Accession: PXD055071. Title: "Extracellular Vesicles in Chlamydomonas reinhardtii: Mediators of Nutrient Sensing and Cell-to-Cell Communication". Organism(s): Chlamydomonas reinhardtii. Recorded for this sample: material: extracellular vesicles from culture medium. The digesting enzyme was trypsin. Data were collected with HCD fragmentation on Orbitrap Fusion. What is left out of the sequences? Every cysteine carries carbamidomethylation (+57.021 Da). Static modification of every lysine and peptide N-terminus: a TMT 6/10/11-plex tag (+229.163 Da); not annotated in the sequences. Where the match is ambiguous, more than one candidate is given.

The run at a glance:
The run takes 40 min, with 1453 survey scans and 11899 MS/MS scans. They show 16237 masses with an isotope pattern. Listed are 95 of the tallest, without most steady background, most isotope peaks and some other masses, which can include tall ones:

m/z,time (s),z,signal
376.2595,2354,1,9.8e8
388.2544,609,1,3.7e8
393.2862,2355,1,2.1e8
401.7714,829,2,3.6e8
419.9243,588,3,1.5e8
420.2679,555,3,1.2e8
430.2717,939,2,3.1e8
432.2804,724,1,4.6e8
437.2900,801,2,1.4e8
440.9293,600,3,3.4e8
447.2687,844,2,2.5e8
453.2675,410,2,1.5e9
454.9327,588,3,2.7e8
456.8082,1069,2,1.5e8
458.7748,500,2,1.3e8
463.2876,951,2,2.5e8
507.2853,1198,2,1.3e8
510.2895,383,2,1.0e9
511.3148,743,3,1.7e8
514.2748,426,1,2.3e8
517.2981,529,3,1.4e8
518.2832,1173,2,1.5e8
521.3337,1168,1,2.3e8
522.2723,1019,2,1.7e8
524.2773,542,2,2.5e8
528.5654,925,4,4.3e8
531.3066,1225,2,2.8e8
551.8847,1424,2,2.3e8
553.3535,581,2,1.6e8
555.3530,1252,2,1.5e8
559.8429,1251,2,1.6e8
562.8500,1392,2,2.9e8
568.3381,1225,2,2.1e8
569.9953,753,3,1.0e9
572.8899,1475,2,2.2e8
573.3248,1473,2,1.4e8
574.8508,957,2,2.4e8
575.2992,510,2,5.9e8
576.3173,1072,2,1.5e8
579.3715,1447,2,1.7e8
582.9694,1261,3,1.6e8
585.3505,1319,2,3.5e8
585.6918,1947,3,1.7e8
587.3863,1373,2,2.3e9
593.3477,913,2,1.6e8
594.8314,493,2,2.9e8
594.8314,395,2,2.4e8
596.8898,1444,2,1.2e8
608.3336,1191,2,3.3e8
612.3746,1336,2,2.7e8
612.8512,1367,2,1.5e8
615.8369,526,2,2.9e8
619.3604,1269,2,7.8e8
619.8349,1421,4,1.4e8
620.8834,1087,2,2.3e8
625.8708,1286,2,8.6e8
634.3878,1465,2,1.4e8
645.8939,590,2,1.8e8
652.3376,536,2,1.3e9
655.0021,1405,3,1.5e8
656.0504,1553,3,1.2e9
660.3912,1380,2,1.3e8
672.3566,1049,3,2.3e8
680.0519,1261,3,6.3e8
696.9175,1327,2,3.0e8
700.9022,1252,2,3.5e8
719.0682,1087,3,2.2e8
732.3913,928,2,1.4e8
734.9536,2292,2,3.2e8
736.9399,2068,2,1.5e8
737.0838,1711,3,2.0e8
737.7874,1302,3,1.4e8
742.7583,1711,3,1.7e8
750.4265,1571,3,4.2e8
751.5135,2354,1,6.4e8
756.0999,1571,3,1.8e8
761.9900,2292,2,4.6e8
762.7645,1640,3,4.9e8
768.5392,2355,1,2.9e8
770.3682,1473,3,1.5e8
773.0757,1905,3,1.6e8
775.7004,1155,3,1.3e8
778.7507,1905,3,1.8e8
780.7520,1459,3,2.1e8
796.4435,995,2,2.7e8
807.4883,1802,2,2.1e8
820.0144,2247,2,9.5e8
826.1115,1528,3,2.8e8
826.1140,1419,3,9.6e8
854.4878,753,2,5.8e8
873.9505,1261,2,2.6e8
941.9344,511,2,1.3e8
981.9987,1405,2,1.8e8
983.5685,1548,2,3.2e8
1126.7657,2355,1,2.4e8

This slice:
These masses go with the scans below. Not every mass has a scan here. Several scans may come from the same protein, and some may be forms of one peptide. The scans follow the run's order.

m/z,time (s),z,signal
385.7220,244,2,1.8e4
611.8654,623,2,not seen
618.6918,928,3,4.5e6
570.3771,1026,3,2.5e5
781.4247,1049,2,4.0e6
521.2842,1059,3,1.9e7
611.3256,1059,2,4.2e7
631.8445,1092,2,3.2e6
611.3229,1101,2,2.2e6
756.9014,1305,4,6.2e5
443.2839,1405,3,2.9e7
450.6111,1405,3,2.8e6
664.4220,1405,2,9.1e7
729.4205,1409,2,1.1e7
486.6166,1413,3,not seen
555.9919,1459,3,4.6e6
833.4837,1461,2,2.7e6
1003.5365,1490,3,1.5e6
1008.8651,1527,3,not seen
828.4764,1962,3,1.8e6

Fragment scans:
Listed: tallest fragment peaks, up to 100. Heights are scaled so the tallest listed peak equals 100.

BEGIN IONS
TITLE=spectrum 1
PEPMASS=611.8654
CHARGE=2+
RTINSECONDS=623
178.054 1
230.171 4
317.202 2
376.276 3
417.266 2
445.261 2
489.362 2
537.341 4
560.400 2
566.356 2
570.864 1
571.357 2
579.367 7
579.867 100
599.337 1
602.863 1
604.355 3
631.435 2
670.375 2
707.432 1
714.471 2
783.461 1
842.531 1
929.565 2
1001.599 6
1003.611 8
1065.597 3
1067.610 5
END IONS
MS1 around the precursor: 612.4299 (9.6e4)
Peak annotations: parent-CH4SO++ 579.867, intact tag 230.171, y(1)+ 376.276, y(4)+ 631.435, b(2)+ 445.261, a(2)+ 417.266, b(5)-CH4SO+ 670.375, y(3)+ 560.400, y(5)-CH4SO+ 714.471, b(1)+ 317.202, y(2)+ 489.362, b(6)-CH4SO+ 783.461, parent-H2O++ 602.863, y(6)-CH4SO+ 842.531, b(4)-CH4SO+ 599.337
First choice: SQM[+15.9949]AALK
Est. probability: 90%
Runners-up: nothing close
Protein: Uncharacterized protein (CHLRE_06g298500v5, A0A2K3DQR9)

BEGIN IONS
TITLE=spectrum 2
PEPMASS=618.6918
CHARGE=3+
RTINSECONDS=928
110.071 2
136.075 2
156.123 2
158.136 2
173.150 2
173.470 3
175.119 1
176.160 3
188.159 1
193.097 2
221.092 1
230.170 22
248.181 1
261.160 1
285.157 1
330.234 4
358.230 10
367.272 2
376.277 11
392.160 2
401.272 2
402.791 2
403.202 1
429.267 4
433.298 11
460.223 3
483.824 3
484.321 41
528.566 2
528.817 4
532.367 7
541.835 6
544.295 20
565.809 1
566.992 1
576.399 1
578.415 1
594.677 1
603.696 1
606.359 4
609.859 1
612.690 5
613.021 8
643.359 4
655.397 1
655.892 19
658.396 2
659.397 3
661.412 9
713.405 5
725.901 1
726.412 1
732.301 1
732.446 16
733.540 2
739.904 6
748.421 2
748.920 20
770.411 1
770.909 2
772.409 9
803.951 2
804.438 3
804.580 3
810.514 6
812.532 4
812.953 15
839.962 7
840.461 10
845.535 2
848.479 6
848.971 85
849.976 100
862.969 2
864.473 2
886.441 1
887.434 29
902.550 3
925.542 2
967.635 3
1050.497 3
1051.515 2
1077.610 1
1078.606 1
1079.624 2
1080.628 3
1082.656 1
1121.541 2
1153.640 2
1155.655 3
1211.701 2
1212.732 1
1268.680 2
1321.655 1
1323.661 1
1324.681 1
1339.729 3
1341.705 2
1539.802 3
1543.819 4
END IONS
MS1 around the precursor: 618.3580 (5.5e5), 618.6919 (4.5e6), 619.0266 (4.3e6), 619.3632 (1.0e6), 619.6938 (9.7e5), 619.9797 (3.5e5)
Peak annotations: y(4)++ 484.321, b(6)+ 887.434, intact tag 230.170, y(9)++ 748.920, b(3)+ 544.295, y(7)++ 655.892, y(1)+ 376.277, b(1)+ 358.230, b(5)+ 772.409, parent-NH3+++ 613.021, y(5)++ 541.835, b(9)++ 739.904, y(8)++ 713.405, parent-H2O+++ 612.690, b(2)+ 429.267, y(6)++ 606.359, b(4)+ 643.359, a(1)+ 330.234, b(7)+ 1050.497, y(4)+ 967.635, y(3)+ 804.580, y(6)+ 1211.701, imm. Y 136.075, y(3)++ 402.791, b(8)+ 1121.541, y(2)++ 367.272, y(2)+ 733.540, a(2)+ 401.272, y(5)+ 1082.656
First choice: QADVEDYAKK
Est. probability: 99%
Runners-up: nothing close
Protein: Uncharacterized protein (CHLRE_06g298500v5, A0A2K3DQR9)

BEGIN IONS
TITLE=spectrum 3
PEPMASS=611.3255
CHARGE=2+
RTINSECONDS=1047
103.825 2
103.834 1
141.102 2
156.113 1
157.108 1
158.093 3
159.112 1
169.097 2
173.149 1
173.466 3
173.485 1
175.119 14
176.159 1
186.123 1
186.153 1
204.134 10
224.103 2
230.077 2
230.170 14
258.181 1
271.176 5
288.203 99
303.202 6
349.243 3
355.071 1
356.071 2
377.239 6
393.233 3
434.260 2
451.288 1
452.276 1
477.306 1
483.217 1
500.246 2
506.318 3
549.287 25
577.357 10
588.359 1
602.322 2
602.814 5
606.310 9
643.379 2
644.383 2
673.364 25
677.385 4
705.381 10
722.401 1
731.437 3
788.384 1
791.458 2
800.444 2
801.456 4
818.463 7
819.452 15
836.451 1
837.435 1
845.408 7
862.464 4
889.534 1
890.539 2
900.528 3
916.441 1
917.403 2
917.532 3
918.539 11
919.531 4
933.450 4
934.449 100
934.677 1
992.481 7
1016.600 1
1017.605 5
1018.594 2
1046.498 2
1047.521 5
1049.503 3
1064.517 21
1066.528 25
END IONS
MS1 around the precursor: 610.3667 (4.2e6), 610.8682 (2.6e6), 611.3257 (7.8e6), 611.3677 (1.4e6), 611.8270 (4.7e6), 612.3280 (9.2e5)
Peak annotations: b(7)+ 934.449, y(2)+ 288.203, b(3)+ 549.287, y(6)+ 673.364, intact tag 230.170, y(1)+ 175.119, b(5)+ 705.381, b(4)+ 606.310, y(8)+ 845.408, b(1)+ 377.239, y(2)-NH3+ 271.176, parent-NH3++ 602.814, a(5)+ 677.385, y(1)-NH3+ 158.093, a(1)+ 349.243, b(2)+ 434.260, parent-H2O++ 602.322, internal ND 230.077, y(4)-NH3+ 500.246, b(7)-H2O+ 916.441, y(7)+ 788.384, y(1)-H2O+ 157.108
First choice: FGN[+0.9840]GVNDLR
Est. probability: 99%
Runners-up: nothing close
Protein: Uncharacterized protein (CHLRE_06g298500v5, A0A2K3DQR9)

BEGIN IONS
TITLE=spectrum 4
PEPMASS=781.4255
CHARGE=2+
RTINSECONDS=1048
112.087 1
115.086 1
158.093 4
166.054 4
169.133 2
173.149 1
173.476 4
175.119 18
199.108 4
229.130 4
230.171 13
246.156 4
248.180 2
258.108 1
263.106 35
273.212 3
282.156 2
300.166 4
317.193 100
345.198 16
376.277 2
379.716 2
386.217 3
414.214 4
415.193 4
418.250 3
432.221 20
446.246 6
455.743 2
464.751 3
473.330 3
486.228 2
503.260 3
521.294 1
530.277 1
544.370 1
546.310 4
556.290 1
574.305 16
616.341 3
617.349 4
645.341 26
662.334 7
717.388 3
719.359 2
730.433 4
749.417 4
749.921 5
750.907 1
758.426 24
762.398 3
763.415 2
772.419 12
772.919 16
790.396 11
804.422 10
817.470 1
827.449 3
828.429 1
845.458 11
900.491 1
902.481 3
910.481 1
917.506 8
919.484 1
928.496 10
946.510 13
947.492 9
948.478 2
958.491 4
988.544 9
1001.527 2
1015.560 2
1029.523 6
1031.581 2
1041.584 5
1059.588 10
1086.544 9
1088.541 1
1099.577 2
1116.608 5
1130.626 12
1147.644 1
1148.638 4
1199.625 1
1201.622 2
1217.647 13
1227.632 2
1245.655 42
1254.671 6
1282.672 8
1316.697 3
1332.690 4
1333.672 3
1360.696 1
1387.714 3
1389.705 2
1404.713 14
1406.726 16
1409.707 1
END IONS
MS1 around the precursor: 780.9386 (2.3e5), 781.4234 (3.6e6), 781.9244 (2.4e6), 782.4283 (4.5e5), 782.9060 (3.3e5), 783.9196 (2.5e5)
Peak annotations: y(3)+ 317.193, b(10)+ 1245.655, b(4)+ 645.341, b(5)+ 758.426, y(4)+ 432.221, y(1)+ 175.119, parent-H2O++ iso1 772.919, b(3)+ 574.305, b(1)+ 345.198, y(12)+ 1217.647, intact tag 230.171, b(7)+ 946.510, b(9)+ 1130.626, parent-H2O++ 772.419, b(6)+ 845.458, b(8)+ 1059.588, y(8)+ 804.422, b(7)-H2O+ 928.496, y(10)+ 988.544, y(9)+ 917.506, b(2)+ 446.246, b(8)-H2O+ 1041.584, y(11)+ 1116.608, y(4)-H2O+ 414.214, y(2)-NH3+ 229.130, y(4)-NH3+ 415.193, a(5)+ 730.433, a(3)+ 546.310, a(4)+ 617.349, y(3)-NH3+ 300.166, y(2)+ 246.156, y(1)-NH3+ 158.093, a(2)+ 418.250, y(5)+ 503.260, b(6)-H2O+ 827.449, b(11)+ 1316.697, y(6)+ 616.341, y(7)+ 717.388, y(5)-NH3+ 486.228, y(11)-NH3+ 1099.577, internal AN[+0.9840]A 258.108, b(3)-H2O+ 556.290, imm. R-NH3 112.087, b(6)-NH3+ 828.429
First choice: DTQALSTLAN[+0.9840]AAR
Est. probability: 99%
Runners-up: nothing close
Protein: Uncharacterized protein (CHLRE_06g298500v5, A0A2K3DQR9)

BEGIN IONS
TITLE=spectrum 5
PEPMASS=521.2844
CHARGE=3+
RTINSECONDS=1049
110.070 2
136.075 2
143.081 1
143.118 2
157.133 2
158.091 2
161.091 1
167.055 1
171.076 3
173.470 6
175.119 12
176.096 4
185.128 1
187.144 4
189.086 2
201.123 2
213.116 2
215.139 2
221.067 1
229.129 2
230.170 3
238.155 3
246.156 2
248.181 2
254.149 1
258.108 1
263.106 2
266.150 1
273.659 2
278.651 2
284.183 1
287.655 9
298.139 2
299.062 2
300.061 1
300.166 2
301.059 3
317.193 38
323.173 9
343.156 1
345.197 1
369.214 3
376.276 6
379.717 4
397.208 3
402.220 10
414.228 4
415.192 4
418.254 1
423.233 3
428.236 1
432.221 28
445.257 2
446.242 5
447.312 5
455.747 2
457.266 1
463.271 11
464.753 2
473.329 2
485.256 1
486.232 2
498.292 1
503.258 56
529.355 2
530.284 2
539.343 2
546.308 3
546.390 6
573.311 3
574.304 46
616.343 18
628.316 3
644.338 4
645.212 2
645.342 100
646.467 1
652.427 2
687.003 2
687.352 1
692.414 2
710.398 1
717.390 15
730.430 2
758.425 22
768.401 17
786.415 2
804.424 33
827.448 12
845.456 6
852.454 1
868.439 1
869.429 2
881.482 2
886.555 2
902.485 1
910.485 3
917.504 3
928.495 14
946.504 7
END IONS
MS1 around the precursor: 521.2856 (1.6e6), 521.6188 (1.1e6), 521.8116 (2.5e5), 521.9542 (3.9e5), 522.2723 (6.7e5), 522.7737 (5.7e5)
The same neutral mass as scan 4, at another charge and at about the same time. Shared peaks include that scan's y(2)+, y(3)+, y(4)+, y(5)+, y(6)+, y(7)+, y(8)+ and y(9)+.
Peak annotations: b(4)+ 645.342, y(5)+ 503.258, b(3)+ 574.304, y(3)+ 317.193, y(8)+ 804.424, y(4)+ 432.221, b(5)+ 758.425, y(6)+ 616.343, y(7)+ 717.390, b(7)-H2O+ 928.495, y(1)+ 175.119, b(6)-H2O+ 827.448, b(7)+ 946.504, b(6)+ 845.456, b(2)+ 446.242, y(4)-NH3+ 415.192, internal TL-CO 187.144, intact tag 230.170, a(3)+ 546.308, y(9)+ 917.504, b(4)-NH3+ 628.316, internal ST-H2O 171.076, y(2)+ 246.156, y(2)-NH3+ 229.129, a(5)+ 730.430, y(1)-NH3+ 158.091, y(5)-NH3+ 486.232, y(8)-H2O+ 786.415, internal LS 201.123, internal AL-CO 157.133, internal TL 215.139, internal ST 189.086, y(3)-NH3+ 300.166, b(1)+ 345.197, internal AA 143.081, internal ST-CO 161.091, internal AL 185.128, a(2)+ 418.254, internal AN[+0.9840]A 258.108, b(2)-H2O+ 428.236
First choice: DTQALSTLAN[+0.9840]AAR
Est. probability: 99%
Runners-up: nothing close
Protein: Uncharacterized protein (CHLRE_06g298500v5, A0A2K3DQR9)

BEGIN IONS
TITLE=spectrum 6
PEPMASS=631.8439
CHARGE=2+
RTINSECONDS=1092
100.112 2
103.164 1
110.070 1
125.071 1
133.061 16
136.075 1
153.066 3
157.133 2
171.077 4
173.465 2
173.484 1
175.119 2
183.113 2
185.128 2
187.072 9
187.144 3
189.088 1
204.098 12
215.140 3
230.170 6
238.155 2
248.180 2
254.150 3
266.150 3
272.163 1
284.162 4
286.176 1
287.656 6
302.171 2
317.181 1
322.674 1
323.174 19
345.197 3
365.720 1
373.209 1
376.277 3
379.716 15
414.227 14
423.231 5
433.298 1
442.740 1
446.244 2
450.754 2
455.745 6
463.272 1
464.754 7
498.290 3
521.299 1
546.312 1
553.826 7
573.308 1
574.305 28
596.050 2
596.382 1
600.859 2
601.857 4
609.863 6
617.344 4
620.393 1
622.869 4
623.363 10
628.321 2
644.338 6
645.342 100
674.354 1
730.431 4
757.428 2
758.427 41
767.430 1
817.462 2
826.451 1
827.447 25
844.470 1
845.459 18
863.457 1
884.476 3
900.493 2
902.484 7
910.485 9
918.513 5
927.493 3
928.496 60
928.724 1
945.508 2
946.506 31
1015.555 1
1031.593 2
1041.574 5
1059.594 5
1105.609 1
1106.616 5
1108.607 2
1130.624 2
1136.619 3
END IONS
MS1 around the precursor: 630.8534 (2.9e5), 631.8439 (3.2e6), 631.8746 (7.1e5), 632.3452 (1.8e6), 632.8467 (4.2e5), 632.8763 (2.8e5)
Relative to scan 5, this peptide measures about 299.16 Da lighter. Shared peaks include that scan's b(1)+, b(2)+, b(3)+, b(4)+, b(5)+, b(6)+ and b(7)+. Shifted by that mass: scan 5's y(4)+ to 133.061 (y(1)+ here), y(5)+ to 204.098 (y(2)+ here), y(6)+ to 317.181 (y(3)+ here).
Peak annotations: b(4)+ 645.342, b(7)-H2O+ 928.496, b(5)+ 758.427, b(7)+ 946.506, b(3)+ 574.305, b(6)-H2O+ 827.447, b(6)+ 845.459, y(1)+ 133.061, y(2)+ 204.098, y(2)-NH3+ 187.072, intact tag 230.170, b(8)-H2O+ 1041.574, b(8)+ 1059.594, a(7)+ 918.513, a(5)+ 730.431, internal LST-H2O 284.162, internal ST-H2O 171.077, a(4)+ 617.344, internal TL-CO 187.144, internal TL 215.140, internal ALS-H2O 254.150, b(1)+ 345.197, b(2)+ 446.244, b(9)+ 1130.624, internal AL 185.128, a(8)+ 1031.593, internal AL-CO 157.133, a(6)+ 817.462, internal LST 302.171, b(4)-NH3+ 628.321, a(3)+ 546.312, internal ALST 373.209, y(3)+ 317.181, internal TLA 286.176, internal ST 189.088, internal ALS 272.163
First choice: DTQALSTLAN
Est. probability: 99%
Runners-up: nothing close
Protein: Uncharacterized protein (CHLRE_06g298500v5, A0A2K3DQR9)

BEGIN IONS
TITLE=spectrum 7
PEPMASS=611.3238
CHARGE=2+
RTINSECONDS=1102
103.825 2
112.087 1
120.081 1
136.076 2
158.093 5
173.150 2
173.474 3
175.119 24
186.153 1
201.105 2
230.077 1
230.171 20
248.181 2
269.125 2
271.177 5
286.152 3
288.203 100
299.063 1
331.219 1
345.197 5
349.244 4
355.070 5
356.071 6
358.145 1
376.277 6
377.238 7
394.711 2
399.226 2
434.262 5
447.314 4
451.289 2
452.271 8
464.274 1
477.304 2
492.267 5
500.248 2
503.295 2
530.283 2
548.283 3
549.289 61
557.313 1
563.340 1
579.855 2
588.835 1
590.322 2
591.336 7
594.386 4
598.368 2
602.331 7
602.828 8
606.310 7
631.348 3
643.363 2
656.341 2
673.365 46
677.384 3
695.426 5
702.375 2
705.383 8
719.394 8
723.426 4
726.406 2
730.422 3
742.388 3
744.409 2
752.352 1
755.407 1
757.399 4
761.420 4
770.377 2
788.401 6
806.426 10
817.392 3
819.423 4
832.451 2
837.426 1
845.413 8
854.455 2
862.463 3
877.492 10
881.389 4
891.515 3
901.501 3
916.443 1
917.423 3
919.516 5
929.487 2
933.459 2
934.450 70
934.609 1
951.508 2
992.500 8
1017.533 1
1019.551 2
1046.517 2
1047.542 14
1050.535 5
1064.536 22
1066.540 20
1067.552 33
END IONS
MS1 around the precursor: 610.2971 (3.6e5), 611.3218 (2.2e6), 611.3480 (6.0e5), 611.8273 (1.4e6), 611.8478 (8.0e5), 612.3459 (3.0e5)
The same precursor as scan 3. The peaks in common include that scan's b(3)+, b(4)+, b(5)+, b(7)+, y(1)+, y(2)+, y(6)+ and y(8)+.
Peak annotations: y(2)+ 288.203, b(7)+ 934.450, b(3)+ 549.289, y(6)+ 673.365, y(1)+ 175.119, intact tag 230.171, b(8)+ 1047.542, b(5)+ 705.383, y(8)+ 845.413, b(4)+ 606.310, b(1)+ 377.238, b(2)+ 434.262, y(2)-NH3+ 271.177, y(1)-NH3+ 158.093, b(6)+ 819.423, a(1)+ 349.244, a(5)+ 677.384, b(7)-NH3+ 917.423, y(7)-H2O+ 770.377, y(4)-NH3+ 500.248, y(6)-NH3+ 656.341, imm. R-NH3 112.087, internal ND 230.077, imm. F 120.081, b(7)-H2O+ 916.443
First choice: FGN[+0.9840]GVNDLR
Est. probability: 99%
Runners-up: nothing close
Protein: Uncharacterized protein (CHLRE_06g298500v5, A0A2K3DQR9)

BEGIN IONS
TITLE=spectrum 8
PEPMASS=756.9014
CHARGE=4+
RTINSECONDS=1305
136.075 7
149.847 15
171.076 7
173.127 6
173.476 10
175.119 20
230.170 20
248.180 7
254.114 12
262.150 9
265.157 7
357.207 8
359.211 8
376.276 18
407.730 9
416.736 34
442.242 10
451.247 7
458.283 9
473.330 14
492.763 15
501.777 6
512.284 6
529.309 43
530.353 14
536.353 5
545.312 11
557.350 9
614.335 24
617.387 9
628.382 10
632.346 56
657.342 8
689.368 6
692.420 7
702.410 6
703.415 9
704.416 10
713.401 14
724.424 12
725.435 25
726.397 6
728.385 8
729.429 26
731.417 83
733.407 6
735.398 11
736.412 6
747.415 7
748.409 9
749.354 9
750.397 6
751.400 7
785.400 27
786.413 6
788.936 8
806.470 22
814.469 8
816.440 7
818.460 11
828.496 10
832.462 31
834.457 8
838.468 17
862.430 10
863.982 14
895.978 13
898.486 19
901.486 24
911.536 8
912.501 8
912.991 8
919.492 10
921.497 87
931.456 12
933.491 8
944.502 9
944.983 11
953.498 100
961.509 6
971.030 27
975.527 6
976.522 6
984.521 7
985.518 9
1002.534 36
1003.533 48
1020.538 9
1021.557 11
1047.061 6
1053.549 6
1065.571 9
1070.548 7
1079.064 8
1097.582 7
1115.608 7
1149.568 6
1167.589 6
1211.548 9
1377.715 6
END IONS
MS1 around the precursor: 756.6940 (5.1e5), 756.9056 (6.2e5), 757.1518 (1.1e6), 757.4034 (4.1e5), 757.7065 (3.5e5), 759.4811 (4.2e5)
Peak annotations: y(15)++ 953.498, y(15)-CH4SO++ 921.497, b(5)+ 731.417, b(4)+ 632.346, y(5)+ 529.309, b(8)-H2O+ 1002.534, b(6)+ 832.462, y(7)+ 729.429, b(7)-H2O+ 901.486, b(4)-H2O+ 614.335, y(13)-CH4SO++ 806.470, y(1)+ 175.119, intact tag 230.170, y(13)++ 838.468, b(5)-H2O+ 713.401, y(14)-CH4SO++ 863.982, y(14)++ 895.978, y(11)++ 724.424, b(3)+ 545.312, y(15)-NH3++ 944.983, y(17)-CH4SO++ 1021.557, y(6)+ 628.382, y(8)+ 828.496, b(7)+ 919.492, b(8)+ 1020.538, b(2)+ 458.283, y(15)-H2O++ 944.502, a(5)+ 703.415, y(9)-CH4SO+ 911.536, y(12)++ 788.936, b(1)+ 359.211, y(5)++ 265.157, y(9)+ iso1 976.522, y(9)+ 975.527, y(17)++ 1053.549, y(5)-NH3+ 512.284
First choice: EVSSVTSTVN[+0.9840]DVEKDM[+15.9949]VTVPGTVR
Est. probability: 90%
Runners-up: nothing close
Protein: Uncharacterized protein (CHLRE_06g298500v5, A0A2K3DQR9)

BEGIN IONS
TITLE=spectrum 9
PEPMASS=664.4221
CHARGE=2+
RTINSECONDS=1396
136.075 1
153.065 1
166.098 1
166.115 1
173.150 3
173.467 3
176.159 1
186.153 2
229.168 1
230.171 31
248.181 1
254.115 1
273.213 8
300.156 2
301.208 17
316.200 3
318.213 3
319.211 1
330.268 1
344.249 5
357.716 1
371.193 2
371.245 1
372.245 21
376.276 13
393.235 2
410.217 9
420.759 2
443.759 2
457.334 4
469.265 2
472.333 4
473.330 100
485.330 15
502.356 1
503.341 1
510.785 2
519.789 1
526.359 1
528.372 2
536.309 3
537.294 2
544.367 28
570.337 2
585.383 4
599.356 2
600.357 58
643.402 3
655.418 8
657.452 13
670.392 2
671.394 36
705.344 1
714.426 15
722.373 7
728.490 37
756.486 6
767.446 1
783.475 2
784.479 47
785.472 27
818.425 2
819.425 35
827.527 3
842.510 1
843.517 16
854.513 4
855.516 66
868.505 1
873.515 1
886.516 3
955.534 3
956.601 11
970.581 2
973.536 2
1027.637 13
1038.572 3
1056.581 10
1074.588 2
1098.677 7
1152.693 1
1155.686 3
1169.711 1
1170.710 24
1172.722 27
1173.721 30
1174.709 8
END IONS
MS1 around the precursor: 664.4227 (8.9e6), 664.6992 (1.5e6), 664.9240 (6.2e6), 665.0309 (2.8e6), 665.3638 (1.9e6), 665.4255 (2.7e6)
Peak annotations: y(2)+ 473.330, b(7)+ 855.516, b(4)+ 600.357, b(6)+ 784.479, y(5)+ 728.490, b(5)+ 671.394, intact tag 230.171, y(3)+ 544.367, b(2)+ 372.245, b(1)+ 301.208, y(6)+ 843.517, b(3)+ 485.330, y(1)+ 376.276, y(4)+ 657.452, y(8)+ 1027.637, y(7)+ 956.601, a(1)+ 273.213, parent-H2O++ 655.418, a(6)+ 756.486, a(2)+ 344.249, a(3)+ 457.334, a(7)+ 827.527, a(5)+ 643.402, internal ALDA 371.193, internal ALD 300.156, y(3)-H2O+ 526.359
First choice: AALDALAPK
Est. probability: 99%
Runners-up: nothing close
Protein: Uncharacterized protein (CHLRE_06g298500v5, A0A2K3DQR9)

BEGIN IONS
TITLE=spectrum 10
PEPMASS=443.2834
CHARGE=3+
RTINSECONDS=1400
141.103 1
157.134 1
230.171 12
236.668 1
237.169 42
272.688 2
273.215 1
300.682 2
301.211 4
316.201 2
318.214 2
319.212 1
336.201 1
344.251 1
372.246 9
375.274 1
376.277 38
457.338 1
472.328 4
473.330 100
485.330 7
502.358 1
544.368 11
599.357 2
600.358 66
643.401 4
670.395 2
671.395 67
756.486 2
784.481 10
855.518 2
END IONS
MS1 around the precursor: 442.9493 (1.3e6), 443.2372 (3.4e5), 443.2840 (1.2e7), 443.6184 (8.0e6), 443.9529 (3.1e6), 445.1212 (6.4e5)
The same neutral mass as scan 9, in a different charge state and at about the same time. Shared peaks include that scan's b(3)+, b(4)+, b(5)+, b(6)+, b(7)+, y(1)+, y(2)+ and y(3)+.
Peak annotations: y(2)+ 473.330, b(5)+ 671.395, b(4)+ 600.358, y(2)++ 237.169, y(1)+ 376.277, intact tag 230.171, y(3)+ 544.368, b(6)+ 784.481, b(2)+ 372.246, b(3)+ 485.330, a(5)+ 643.401, b(1)+ 301.211, a(6)+ 756.486, b(7)+ 855.518, y(3)++ 272.688, a(2)+ 344.251, a(1)+ 273.215, a(3)+ 457.338
First choice: AALDALAPK
Est. probability: 99%
Runners-up: nothing close
Protein: Uncharacterized protein (CHLRE_06g298500v5, A0A2K3DQR9)

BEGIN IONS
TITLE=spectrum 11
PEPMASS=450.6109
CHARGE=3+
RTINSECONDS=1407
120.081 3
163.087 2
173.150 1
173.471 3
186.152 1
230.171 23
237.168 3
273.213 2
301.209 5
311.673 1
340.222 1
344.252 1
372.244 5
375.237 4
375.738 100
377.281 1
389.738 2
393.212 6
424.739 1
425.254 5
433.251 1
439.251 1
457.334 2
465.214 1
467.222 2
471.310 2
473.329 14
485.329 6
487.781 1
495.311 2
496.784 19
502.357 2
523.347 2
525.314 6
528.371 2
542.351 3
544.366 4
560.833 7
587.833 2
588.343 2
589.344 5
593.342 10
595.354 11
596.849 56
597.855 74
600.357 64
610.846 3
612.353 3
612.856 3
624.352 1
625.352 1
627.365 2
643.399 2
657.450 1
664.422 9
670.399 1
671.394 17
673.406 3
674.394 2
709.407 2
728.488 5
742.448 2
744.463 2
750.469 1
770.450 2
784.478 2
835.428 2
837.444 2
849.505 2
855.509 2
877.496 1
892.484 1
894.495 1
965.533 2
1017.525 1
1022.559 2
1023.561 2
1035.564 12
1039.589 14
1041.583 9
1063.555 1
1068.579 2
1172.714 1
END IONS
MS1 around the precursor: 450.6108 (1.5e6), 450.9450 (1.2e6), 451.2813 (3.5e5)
Peak annotations: no ion series assigned
First choice: unassigned

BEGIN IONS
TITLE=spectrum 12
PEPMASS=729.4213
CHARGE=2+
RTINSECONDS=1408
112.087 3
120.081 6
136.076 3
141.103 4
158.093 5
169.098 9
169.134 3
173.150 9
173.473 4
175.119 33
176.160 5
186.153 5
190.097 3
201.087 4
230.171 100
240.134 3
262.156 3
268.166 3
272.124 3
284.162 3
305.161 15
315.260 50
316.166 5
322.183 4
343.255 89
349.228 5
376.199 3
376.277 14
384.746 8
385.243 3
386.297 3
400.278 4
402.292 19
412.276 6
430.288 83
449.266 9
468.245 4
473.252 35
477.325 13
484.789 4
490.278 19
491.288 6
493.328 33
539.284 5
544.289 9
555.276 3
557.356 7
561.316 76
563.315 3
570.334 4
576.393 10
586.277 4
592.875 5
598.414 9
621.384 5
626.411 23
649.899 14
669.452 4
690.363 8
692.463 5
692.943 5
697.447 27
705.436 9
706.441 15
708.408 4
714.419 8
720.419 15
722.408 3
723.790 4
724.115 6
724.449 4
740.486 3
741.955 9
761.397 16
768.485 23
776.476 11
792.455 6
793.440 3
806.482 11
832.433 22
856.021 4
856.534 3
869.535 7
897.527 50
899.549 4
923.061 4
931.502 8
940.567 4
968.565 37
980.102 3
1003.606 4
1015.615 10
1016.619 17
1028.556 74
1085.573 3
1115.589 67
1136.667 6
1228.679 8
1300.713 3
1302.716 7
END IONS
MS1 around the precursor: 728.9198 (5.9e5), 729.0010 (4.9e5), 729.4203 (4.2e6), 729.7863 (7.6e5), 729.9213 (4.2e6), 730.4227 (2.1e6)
Peak annotations: intact tag 230.171, b(1)+ 343.255, b(2)+ 430.288, y(5)+ 561.316, y(10)+ 1028.556, y(11)+ 1115.589, b(7)+ 897.527, a(1)+ 315.260, b(8)+ 968.565, y(4)-NH3+ 473.252, y(1)+ 175.119, b(5)+ 697.447, b(6)+ 768.485, b(4)+ 626.411, y(8)+ 832.433, y(4)+ 490.278, a(2)+ 402.292, y(7)+ 761.397, parent-H2O++ 720.419, y(2)-NH3+ 305.161, y(5)-NH3+ 544.289, a(4)+ 598.414, internal AP 169.098, y(9)+ 931.502, y(6)+ 690.363, a(7)+ 869.535, imm. F 120.081, b(2)-H2O+ 412.276, y(1)-NH3+ 158.093, internal PAF 316.166, internal PVAAEA 539.284, a(5)+ 669.452, a(8)+ 940.567, internal AE 201.087, internal PVAAE 468.245, internal AP-CO 141.103, internal PVA 268.166, internal APA 240.134, y(3)-NH3+ 376.199, a(6)+ 740.486, internal AAE 272.124, internal SPV 284.162, imm. R-NH3 112.087
First choice: LSPVAAEAPAFR
Est. probability: 99%
Runners-up: nothing close
Protein: Cytoplasmic dynein 2 heavy chain 1 (DHC1B, Q9SMH5)

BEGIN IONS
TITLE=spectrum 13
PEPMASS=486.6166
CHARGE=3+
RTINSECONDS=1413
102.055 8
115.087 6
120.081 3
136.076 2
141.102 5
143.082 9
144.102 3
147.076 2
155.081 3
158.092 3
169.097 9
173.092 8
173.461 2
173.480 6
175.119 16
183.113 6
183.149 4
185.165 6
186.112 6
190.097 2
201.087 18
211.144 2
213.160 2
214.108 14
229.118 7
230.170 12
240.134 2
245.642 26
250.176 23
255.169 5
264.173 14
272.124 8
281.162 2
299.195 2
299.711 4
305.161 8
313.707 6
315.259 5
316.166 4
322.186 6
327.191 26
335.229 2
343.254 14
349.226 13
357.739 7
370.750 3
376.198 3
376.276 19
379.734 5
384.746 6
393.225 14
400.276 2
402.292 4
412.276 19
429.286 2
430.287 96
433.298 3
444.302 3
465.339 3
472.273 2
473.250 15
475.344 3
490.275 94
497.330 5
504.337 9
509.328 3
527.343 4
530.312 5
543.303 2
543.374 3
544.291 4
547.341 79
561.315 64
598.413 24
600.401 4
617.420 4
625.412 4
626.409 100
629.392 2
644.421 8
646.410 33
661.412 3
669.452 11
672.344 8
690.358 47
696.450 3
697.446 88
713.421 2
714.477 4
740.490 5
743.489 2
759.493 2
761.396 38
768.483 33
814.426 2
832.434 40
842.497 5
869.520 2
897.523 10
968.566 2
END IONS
The same neutral mass as scan 12, in a different charge state and at about the same time. Shared peaks include scan 12's b(7)+, b(8)+, y(1)+, y(4)+, y(5)+, y(6)+, y(7)+ and y(8)+.
Peak annotations: b(4)+ 626.409, b(2)+ 430.287, y(4)+ 490.275, b(5)+ 697.446, y(5)+ 561.315, y(6)+ 690.358, y(8)+ 832.434, y(7)+ 761.396, b(6)+ 768.483, y(4)++ 245.642, a(4)+ 598.413, b(2)-H2O+ 412.276, internal AE 201.087, y(1)+ 175.119, y(4)-NH3+ 473.250, y(3)+ 393.225, b(1)+ 343.254, intact tag 230.170, a(5)+ 669.452, b(7)+ 897.523, internal AA 143.082, internal AP 169.097, internal AAE 272.124, imm. E 102.055, y(2)-NH3+ 305.161, internal AE-CO 173.092, y(6)-H2O+ 672.344, internal AA-CO 115.087, y(2)+ 322.186, internal AP-CO 141.102, a(6)+ 740.490, a(1)+ 315.259, y(5)-NH3+ 544.291, b(3)+ 527.343, internal PAF 316.166, a(2)+ 402.292, imm. F 120.081, y(1)-NH3+ 158.092, b(3)-H2O+ 509.328, y(3)-NH3+ 376.198, y(5)++ 281.162, b(8)+ 968.566, internal APA 240.134, y(8)-H2O+ 814.426
First choice: LSPVAAEAPAFR
Est. probability: 99%
Runners-up: nothing close
Protein: Cytoplasmic dynein 2 heavy chain 1 (DHC1B, Q9SMH5)

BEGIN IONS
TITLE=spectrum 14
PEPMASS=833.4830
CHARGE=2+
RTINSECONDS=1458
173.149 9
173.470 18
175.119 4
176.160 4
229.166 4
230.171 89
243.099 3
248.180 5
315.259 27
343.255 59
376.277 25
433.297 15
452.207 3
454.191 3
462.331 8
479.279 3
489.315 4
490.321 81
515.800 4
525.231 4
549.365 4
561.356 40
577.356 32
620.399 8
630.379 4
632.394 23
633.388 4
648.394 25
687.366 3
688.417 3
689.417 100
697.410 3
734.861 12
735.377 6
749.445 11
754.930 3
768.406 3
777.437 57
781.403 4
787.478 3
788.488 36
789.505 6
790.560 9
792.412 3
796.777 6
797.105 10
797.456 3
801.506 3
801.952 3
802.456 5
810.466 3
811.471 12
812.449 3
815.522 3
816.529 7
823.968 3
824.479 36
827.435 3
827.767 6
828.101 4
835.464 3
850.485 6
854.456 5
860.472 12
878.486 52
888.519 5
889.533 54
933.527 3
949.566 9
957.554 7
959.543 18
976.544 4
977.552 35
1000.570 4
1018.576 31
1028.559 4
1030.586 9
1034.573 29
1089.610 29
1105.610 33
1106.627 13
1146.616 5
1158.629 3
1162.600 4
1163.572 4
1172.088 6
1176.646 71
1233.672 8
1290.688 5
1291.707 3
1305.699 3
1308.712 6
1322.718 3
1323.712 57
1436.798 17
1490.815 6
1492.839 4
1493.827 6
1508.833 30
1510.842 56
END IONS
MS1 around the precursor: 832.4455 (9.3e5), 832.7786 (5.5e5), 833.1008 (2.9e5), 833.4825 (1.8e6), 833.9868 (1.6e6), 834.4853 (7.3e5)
Peak annotations: y(6)+ 689.417, intact tag 230.171, b(2)+ 490.321, b(10)+ 1176.646, b(1)+ 343.255, b(5)+ 777.437, y(12)+ 1323.712, y(8)+ 889.533, b(6)+ 878.486, y(4)+ 561.356, parent-H2O++ 824.479, y(7)+ 788.488, b(7)+ 977.552, b(9)+ 1105.610, b(3)+ 577.356, y(9)+ 1018.576, b(8)+ 1034.573, y(10)+ 1089.610, a(1)+ 315.259, b(4)+ 648.394, y(1)+ 376.277, y(5)+ 632.394, b(7)-H2O+ 959.543, y(2)+ 433.297, b(6)-H2O+ 860.472, a(5)+ 749.445, b(11)+ 1233.672, a(2)+ 462.331, a(4)+ 620.399, a(6)+ 850.485, b(12)+ 1290.688, b(4)-H2O+ 630.379, y(9)-H2O+ 1000.570, a(3)+ 549.365, b(10)-H2O+ 1158.629, y(12)-H2O+ 1305.699
First choice: LFSAETVGAAGGK
Est. probability: 99%
Runners-up: nothing close
Protein: Cytoplasmic dynein 2 heavy chain 1 (DHC1B, Q9SMH5)

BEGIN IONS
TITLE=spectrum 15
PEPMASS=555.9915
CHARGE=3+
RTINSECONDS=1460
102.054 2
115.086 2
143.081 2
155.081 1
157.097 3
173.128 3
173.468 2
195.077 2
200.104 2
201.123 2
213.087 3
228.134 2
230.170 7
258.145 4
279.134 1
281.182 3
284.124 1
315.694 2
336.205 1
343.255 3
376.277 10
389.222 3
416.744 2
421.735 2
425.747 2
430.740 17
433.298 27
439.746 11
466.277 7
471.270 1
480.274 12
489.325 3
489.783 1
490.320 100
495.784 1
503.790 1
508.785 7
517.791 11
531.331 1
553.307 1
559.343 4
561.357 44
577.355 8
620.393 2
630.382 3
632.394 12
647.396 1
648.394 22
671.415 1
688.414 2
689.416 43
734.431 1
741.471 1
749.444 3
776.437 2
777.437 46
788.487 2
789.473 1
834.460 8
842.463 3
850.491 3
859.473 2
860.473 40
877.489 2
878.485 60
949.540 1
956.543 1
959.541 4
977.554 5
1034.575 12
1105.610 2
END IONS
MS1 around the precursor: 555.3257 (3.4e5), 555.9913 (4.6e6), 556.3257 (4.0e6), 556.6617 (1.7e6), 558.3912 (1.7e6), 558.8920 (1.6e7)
The same neutral mass as scan 14, in a different charge state and at about the same time. Shared peaks include scan 14's b(8)+, b(9)+, y(1)+, y(2)+, y(4)+, y(5)+, y(6)+ and y(7)+.
Peak annotations: b(2)+ 490.320, b(6)+ 878.485, b(5)+ 777.437, y(4)+ 561.357, y(6)+ 689.416, b(6)-H2O+ 860.473, y(2)+ 433.298, b(4)+ 648.394, b(8)+ 1034.575, y(5)+ 632.394, y(1)+ 376.277, b(3)+ 577.355, intact tag 230.170, b(7)+ 977.554, b(7)-H2O+ 959.541, b(3)-H2O+ 559.343, internal TVG 258.145, a(6)+ 850.491, a(5)+ 749.444, internal TV-CO 173.128, b(4)-H2O+ 630.382, b(1)+ 343.255, internal VG 157.097, y(4)++ 281.182, y(7)+ 788.487, b(9)+ 1105.610, internal GAA 200.104, internal TV 201.123, internal AA 143.081, internal AA-CO 115.086, imm. E 102.054, internal VGA 228.134
First choice: LFSAETVGAAGGK
Est. probability: 99%
Runners-up: nothing close
Protein: Cytoplasmic dynein 2 heavy chain 1 (DHC1B, Q9SMH5)

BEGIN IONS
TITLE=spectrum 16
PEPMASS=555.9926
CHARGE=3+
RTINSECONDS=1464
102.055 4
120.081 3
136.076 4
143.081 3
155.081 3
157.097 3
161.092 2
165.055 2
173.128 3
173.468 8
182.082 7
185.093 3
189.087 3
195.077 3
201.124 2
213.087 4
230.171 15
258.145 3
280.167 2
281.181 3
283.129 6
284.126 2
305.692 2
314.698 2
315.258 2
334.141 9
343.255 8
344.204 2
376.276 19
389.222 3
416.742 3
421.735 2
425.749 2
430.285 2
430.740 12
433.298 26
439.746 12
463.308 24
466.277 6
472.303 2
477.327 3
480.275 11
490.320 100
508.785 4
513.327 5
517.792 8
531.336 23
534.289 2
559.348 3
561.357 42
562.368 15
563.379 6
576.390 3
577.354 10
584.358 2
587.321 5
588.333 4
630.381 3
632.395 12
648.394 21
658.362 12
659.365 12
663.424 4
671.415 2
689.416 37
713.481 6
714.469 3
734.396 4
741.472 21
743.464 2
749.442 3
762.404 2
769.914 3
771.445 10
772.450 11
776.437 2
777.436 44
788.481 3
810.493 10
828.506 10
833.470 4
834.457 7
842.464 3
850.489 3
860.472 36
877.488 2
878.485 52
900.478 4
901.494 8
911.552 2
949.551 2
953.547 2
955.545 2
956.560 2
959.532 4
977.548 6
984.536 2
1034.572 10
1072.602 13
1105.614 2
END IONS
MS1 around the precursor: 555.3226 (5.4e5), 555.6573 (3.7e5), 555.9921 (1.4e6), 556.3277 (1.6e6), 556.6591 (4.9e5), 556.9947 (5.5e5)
Same precursor as scan 15 and at about the same time. Recurring here: that scan's b(9)+, y(1)+, y(2)+, y(4)+, y(4)++, y(5)+, y(6)+ and y(7)+.
Peak annotations: b(2)+ 490.320, b(6)+ 878.485, b(5)+ 777.436, y(4)+ 561.357, y(6)+ 689.416, b(6)-H2O+ 860.472, y(2)+ 433.298, b(4)+ 648.394, y(1)+ 376.276, intact tag 230.171, y(5)+ 632.395, b(8)+ 1034.572, b(3)+ 577.354, b(1)+ 343.255, b(7)+ 977.548, imm. E 102.055, imm. F 120.081, internal TV-CO 173.128, internal VG 157.097, b(3)-H2O+ 559.348, internal TVG 258.145, a(5)+ 749.442, b(4)-H2O+ 630.381, y(7)+ 788.481, internal AA 143.081, a(6)+ 850.489, y(4)++ 281.181, internal TV 201.124, a(7)+ 949.551, b(9)+ 1105.614, a(1)+ 315.258
First choice: LFSAETVGAAGGK
Est. probability: 99%
Runners-up: nothing close
Protein: Cytoplasmic dynein 2 heavy chain 1 (DHC1B, Q9SMH5)

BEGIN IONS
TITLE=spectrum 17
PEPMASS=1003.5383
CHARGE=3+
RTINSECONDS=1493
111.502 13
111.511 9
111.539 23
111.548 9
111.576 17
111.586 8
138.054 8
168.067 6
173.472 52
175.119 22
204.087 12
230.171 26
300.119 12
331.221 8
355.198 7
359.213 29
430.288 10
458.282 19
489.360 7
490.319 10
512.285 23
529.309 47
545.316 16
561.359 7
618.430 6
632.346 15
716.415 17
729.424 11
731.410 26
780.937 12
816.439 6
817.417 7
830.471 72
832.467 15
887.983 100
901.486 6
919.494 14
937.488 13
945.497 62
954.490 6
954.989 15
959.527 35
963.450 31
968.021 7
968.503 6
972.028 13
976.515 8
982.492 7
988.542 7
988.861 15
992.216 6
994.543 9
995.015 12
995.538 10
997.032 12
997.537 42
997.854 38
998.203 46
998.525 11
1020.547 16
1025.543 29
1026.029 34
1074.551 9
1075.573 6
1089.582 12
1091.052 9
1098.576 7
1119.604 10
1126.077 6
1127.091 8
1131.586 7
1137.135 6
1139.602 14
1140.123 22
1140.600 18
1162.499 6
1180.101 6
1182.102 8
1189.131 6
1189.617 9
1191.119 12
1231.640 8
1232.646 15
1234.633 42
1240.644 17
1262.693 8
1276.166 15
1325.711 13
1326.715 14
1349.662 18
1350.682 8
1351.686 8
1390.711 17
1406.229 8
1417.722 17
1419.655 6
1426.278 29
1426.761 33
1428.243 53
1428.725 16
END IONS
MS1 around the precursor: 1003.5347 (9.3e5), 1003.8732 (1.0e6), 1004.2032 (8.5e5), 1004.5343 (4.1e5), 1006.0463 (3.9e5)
Against scan 8, this peptide measures about 15.98 Da lighter. Recurring here: that scan's b(4)+, b(5)+, b(6)+, b(7)+, b(8)+, y(1)+, y(5)+ and y(7)+. Moved by the same mass, divided by the ion's charge: scan 8's y(9)+ to 959.527, y(11)++ to 716.415, y(12)++ to 780.937, y(13)++ to 830.471, y(14)++ to 887.983.
Peak annotations: y(14)++ 887.983, y(13)++ 830.471, y(15)++ 945.497, y(5)+ 529.309, parent-H2O+++ 997.537, b(10)+ 1234.633, parent-NH3+++ 997.854, y(9)+ 959.527, b(15)++ 1025.543, b(1)+ 359.213, b(5)+ 731.410, intact tag 230.171, y(5)-NH3+ 512.285, y(1)+ 175.119, b(2)+ 458.282, b(17)++ 1140.600, b(11)+ 1349.662, y(11)++ 716.415, b(19)++ 1240.644, b(23)++ 1417.722, b(3)+ 545.316, b(8)+ 1020.547, y(21)++ 1232.646, b(6)+ 832.467, b(4)+ 632.346, y(22)++ 1276.166, b(7)+ 919.494, y(19)++ 1139.602, y(23)++ 1325.711, y(12)++ 780.937, b(18)++ 1191.119, y(16)++ 995.015, y(7)+ 729.424, b(9)+ 1119.604, a(2)+ 430.288, b(16)++ 1091.052, y(10)+ 1074.551, b(19)-H2O++ 1231.640, a(1)+ 331.221, b(18)-H2O++ 1182.102, internal TVPG 355.198, b(17)-H2O++ 1131.586, b(14)++ 968.021, b(7)-H2O+ 901.486, y(20)++ 1189.131
First choice: EVSSVTSTVN[+0.9840]DVEKDMVTVPGTVR
Est. probability: 99%
Runners-up: nothing close
Protein: Uncharacterized protein (CHLRE_06g298500v5, A0A2K3DQR9)

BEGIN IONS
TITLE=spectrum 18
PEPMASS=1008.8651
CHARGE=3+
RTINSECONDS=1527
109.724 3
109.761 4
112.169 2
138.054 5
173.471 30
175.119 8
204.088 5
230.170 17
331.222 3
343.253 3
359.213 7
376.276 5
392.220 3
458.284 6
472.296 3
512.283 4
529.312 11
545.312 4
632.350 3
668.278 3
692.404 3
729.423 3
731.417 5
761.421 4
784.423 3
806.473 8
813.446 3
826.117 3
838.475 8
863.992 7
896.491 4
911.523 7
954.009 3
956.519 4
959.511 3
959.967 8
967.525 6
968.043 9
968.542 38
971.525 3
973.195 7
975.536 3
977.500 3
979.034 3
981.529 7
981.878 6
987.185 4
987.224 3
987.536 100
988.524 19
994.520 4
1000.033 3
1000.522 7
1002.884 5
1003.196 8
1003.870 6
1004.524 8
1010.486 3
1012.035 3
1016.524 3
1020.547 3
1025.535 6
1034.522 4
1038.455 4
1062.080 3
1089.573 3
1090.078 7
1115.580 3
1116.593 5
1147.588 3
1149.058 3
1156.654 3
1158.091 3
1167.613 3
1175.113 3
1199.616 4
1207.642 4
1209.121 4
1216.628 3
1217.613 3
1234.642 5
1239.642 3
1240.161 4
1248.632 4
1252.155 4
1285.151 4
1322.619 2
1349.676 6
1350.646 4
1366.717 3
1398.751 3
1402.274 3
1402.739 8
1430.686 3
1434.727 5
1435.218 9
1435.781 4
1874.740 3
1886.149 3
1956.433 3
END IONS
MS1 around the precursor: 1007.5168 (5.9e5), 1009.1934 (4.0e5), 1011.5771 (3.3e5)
The same neutral mass as scan 8, at another charge, but 4 min later. Recurring here: that scan's b(4)+, b(5)+, b(8)+, y(1)+, y(5)+, y(7)+, y(9)+ and y(13)++.
Peak annotations: parent-CH4SO+++ 987.536, intact tag 230.170, y(5)+ 529.312, parent-NH3+++ 1003.196, y(1)+ 175.119, y(13)-CH4SO++ 806.473, y(13)++ 838.475, b(1)+ 359.213, b(15)++ 1025.535, b(11)+ 1349.676, b(2)+ 458.284, b(10)+ 1234.642, b(5)+ 731.417, y(5)-NH3+ 512.283, b(19)++ 1248.632, y(16)-NH3++ 994.520, b(3)+ 545.312, b(4)+ 632.350, b(8)+ 1020.547, a(1)+ 331.222, b(10)-NH3+ 1217.613, y(19)++ 1147.588, b(10)-H2O+ 1216.628, b(14)-NH3++ 959.511, y(7)+ 729.423, b(15)-H2O++ 1016.524, y(9)+ 975.536, b(19)-H2O++ 1239.642
First choice: EVSSVTSTVN[+0.9840]DVEKDM[+15.9949]VTVPGTVR
Est. probability: 98%
Runners-up: nothing close
Protein: Uncharacterized protein (CHLRE_06g298500v5, A0A2K3DQR9)

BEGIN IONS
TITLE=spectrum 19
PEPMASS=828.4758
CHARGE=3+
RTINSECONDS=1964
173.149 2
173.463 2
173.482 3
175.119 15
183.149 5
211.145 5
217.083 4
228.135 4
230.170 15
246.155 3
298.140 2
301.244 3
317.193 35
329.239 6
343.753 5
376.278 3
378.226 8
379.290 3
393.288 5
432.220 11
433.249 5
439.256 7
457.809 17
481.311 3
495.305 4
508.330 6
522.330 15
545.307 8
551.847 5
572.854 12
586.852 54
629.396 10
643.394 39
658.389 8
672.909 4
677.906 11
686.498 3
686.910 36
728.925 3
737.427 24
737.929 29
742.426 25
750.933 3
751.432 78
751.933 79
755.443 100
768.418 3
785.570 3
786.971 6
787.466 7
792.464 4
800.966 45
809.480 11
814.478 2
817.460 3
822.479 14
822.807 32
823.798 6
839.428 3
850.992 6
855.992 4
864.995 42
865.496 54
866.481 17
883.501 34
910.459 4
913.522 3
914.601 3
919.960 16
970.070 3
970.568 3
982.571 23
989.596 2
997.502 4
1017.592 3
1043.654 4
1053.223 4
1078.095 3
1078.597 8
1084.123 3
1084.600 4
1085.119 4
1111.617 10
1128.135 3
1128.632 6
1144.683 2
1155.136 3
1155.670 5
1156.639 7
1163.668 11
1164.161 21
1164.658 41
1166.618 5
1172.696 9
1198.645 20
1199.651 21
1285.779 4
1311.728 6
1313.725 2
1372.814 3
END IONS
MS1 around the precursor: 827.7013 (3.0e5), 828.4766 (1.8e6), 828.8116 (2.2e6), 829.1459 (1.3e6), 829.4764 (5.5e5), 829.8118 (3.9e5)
Peak annotations: y(7)+ 755.443, b(9)++ iso1 751.933, b(9)++ 751.432, y(8)-H2O+ 865.496, b(6)++ 586.852, b(10)++ 800.966, b(11)++ 864.995, b(7)++ 643.394, b(8)++ 686.910, y(3)+ 317.193, y(8)+ 883.501, parent-NH3+++ 822.807, b(9)-H2O++ 742.426, y(7)-H2O+ 737.427, y(9)+ 982.571, y(11)+ iso1 1199.651, y(11)+ 1198.645, b(4)++ 457.809, y(8)-NH3+ 866.481, y(1)+ 175.119, b(5)++ 522.330, intact tag 230.170, parent-H2O+++ 822.479, b(8)-H2O++ 677.906, y(4)+ 432.220, y(10)+ 1111.617, b(6)+ 1172.696, y(6)+ 658.389, y(5)+ 545.307, y(7)++ 378.226, internal PLID 439.256, b(1)+ 329.239, y(12)+ 1311.728, b(6)-NH3+ 1155.670, y(8)-H2O++ 433.249, internal PL 211.145, b(2)++ 343.753, b(3)++ 393.288, internal PL-CO 183.149, internal SE 217.083, b(11)-H2O++ 855.992, b(5)+ 1043.654, b(7)+ 1285.779, internal VQ 228.135, b(13)++ iso1 970.568, b(14)-H2O++ 1017.592, b(3)+ 785.570, y(2)+ 246.155, y(17)++ 1078.095, b(15)++ 1084.123, b(8)+ 1372.814, a(1)+ 301.244, b(12)++ 913.522, b(13)++ 970.070, b(2)+ 686.498
First choice: VKVEEELSEVQPLIDAAR
Est. probability: 99%
Runners-up: nothing close
Protein: Cytoplasmic dynein 2 heavy chain 1 (DHC1B, Q9SMH5)

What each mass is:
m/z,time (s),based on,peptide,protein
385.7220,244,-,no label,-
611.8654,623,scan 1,SQM[+15.9949]AALK,Uncharacterized protein (A0A2K3DQR9)
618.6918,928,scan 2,QADVEDYAKK,Uncharacterized protein (A0A2K3DQR9)
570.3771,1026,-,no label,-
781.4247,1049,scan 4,DTQALSTLAN[+0.9840]AAR,Uncharacterized protein (A0A2K3DQR9)
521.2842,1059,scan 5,DTQALSTLAN[+0.9840]AAR,Uncharacterized protein (A0A2K3DQR9)
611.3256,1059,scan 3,FGN[+0.9840]GVNDLR,Uncharacterized protein (A0A2K3DQR9)
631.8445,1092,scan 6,DTQALSTLAN,Uncharacterized protein (A0A2K3DQR9)
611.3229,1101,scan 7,FGN[+0.9840]GVNDLR,Uncharacterized protein (A0A2K3DQR9)
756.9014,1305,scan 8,EVSSVTSTVN[+0.9840]DVEKDM[+15.9949]VTVPGTVR,Uncharacterized protein (A0A2K3DQR9)
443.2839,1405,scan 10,AALDALAPK,Uncharacterized protein (A0A2K3DQR9)
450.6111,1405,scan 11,no label,-
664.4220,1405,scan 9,AALDALAPK,Uncharacterized protein (A0A2K3DQR9)
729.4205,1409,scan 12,LSPVAAEAPAFR,DHC1B
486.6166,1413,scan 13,LSPVAAEAPAFR,DHC1B
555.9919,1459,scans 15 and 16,LFSAETVGAAGGK,DHC1B
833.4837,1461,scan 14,LFSAETVGAAGGK,DHC1B
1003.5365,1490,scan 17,EVSSVTSTVN[+0.9840]DVEKDMVTVPGTVR,Uncharacterized protein (A0A2K3DQR9)
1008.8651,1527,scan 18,EVSSVTSTVN[+0.9840]DVEKDM[+15.9949]VTVPGTVR,Uncharacterized protein (A0A2K3DQR9)
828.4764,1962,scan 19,VKVEEELSEVQPLIDAAR,DHC1B

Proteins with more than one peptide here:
- Scans 1, 2, 3, 4, 5, 6, 7, 8, 9, 10, 17 and 18: 7 peptides of Uncharacterized protein (CHLRE_06g298500v5, A0A2K3DQR9). These scans cover residues 46-55, 233-239, 327-339, 472-480, 602-625 and 635-643 of its 1019 residues.
- Scans 12, 13, 14, 15, 16 and 19: 3 peptides of Cytoplasmic dynein 2 heavy chain 1 (DHC1B, Q9SMH5). These scans cover residues 2988-3005, 3959-3971 and 4260-4271 of its 4334 residues.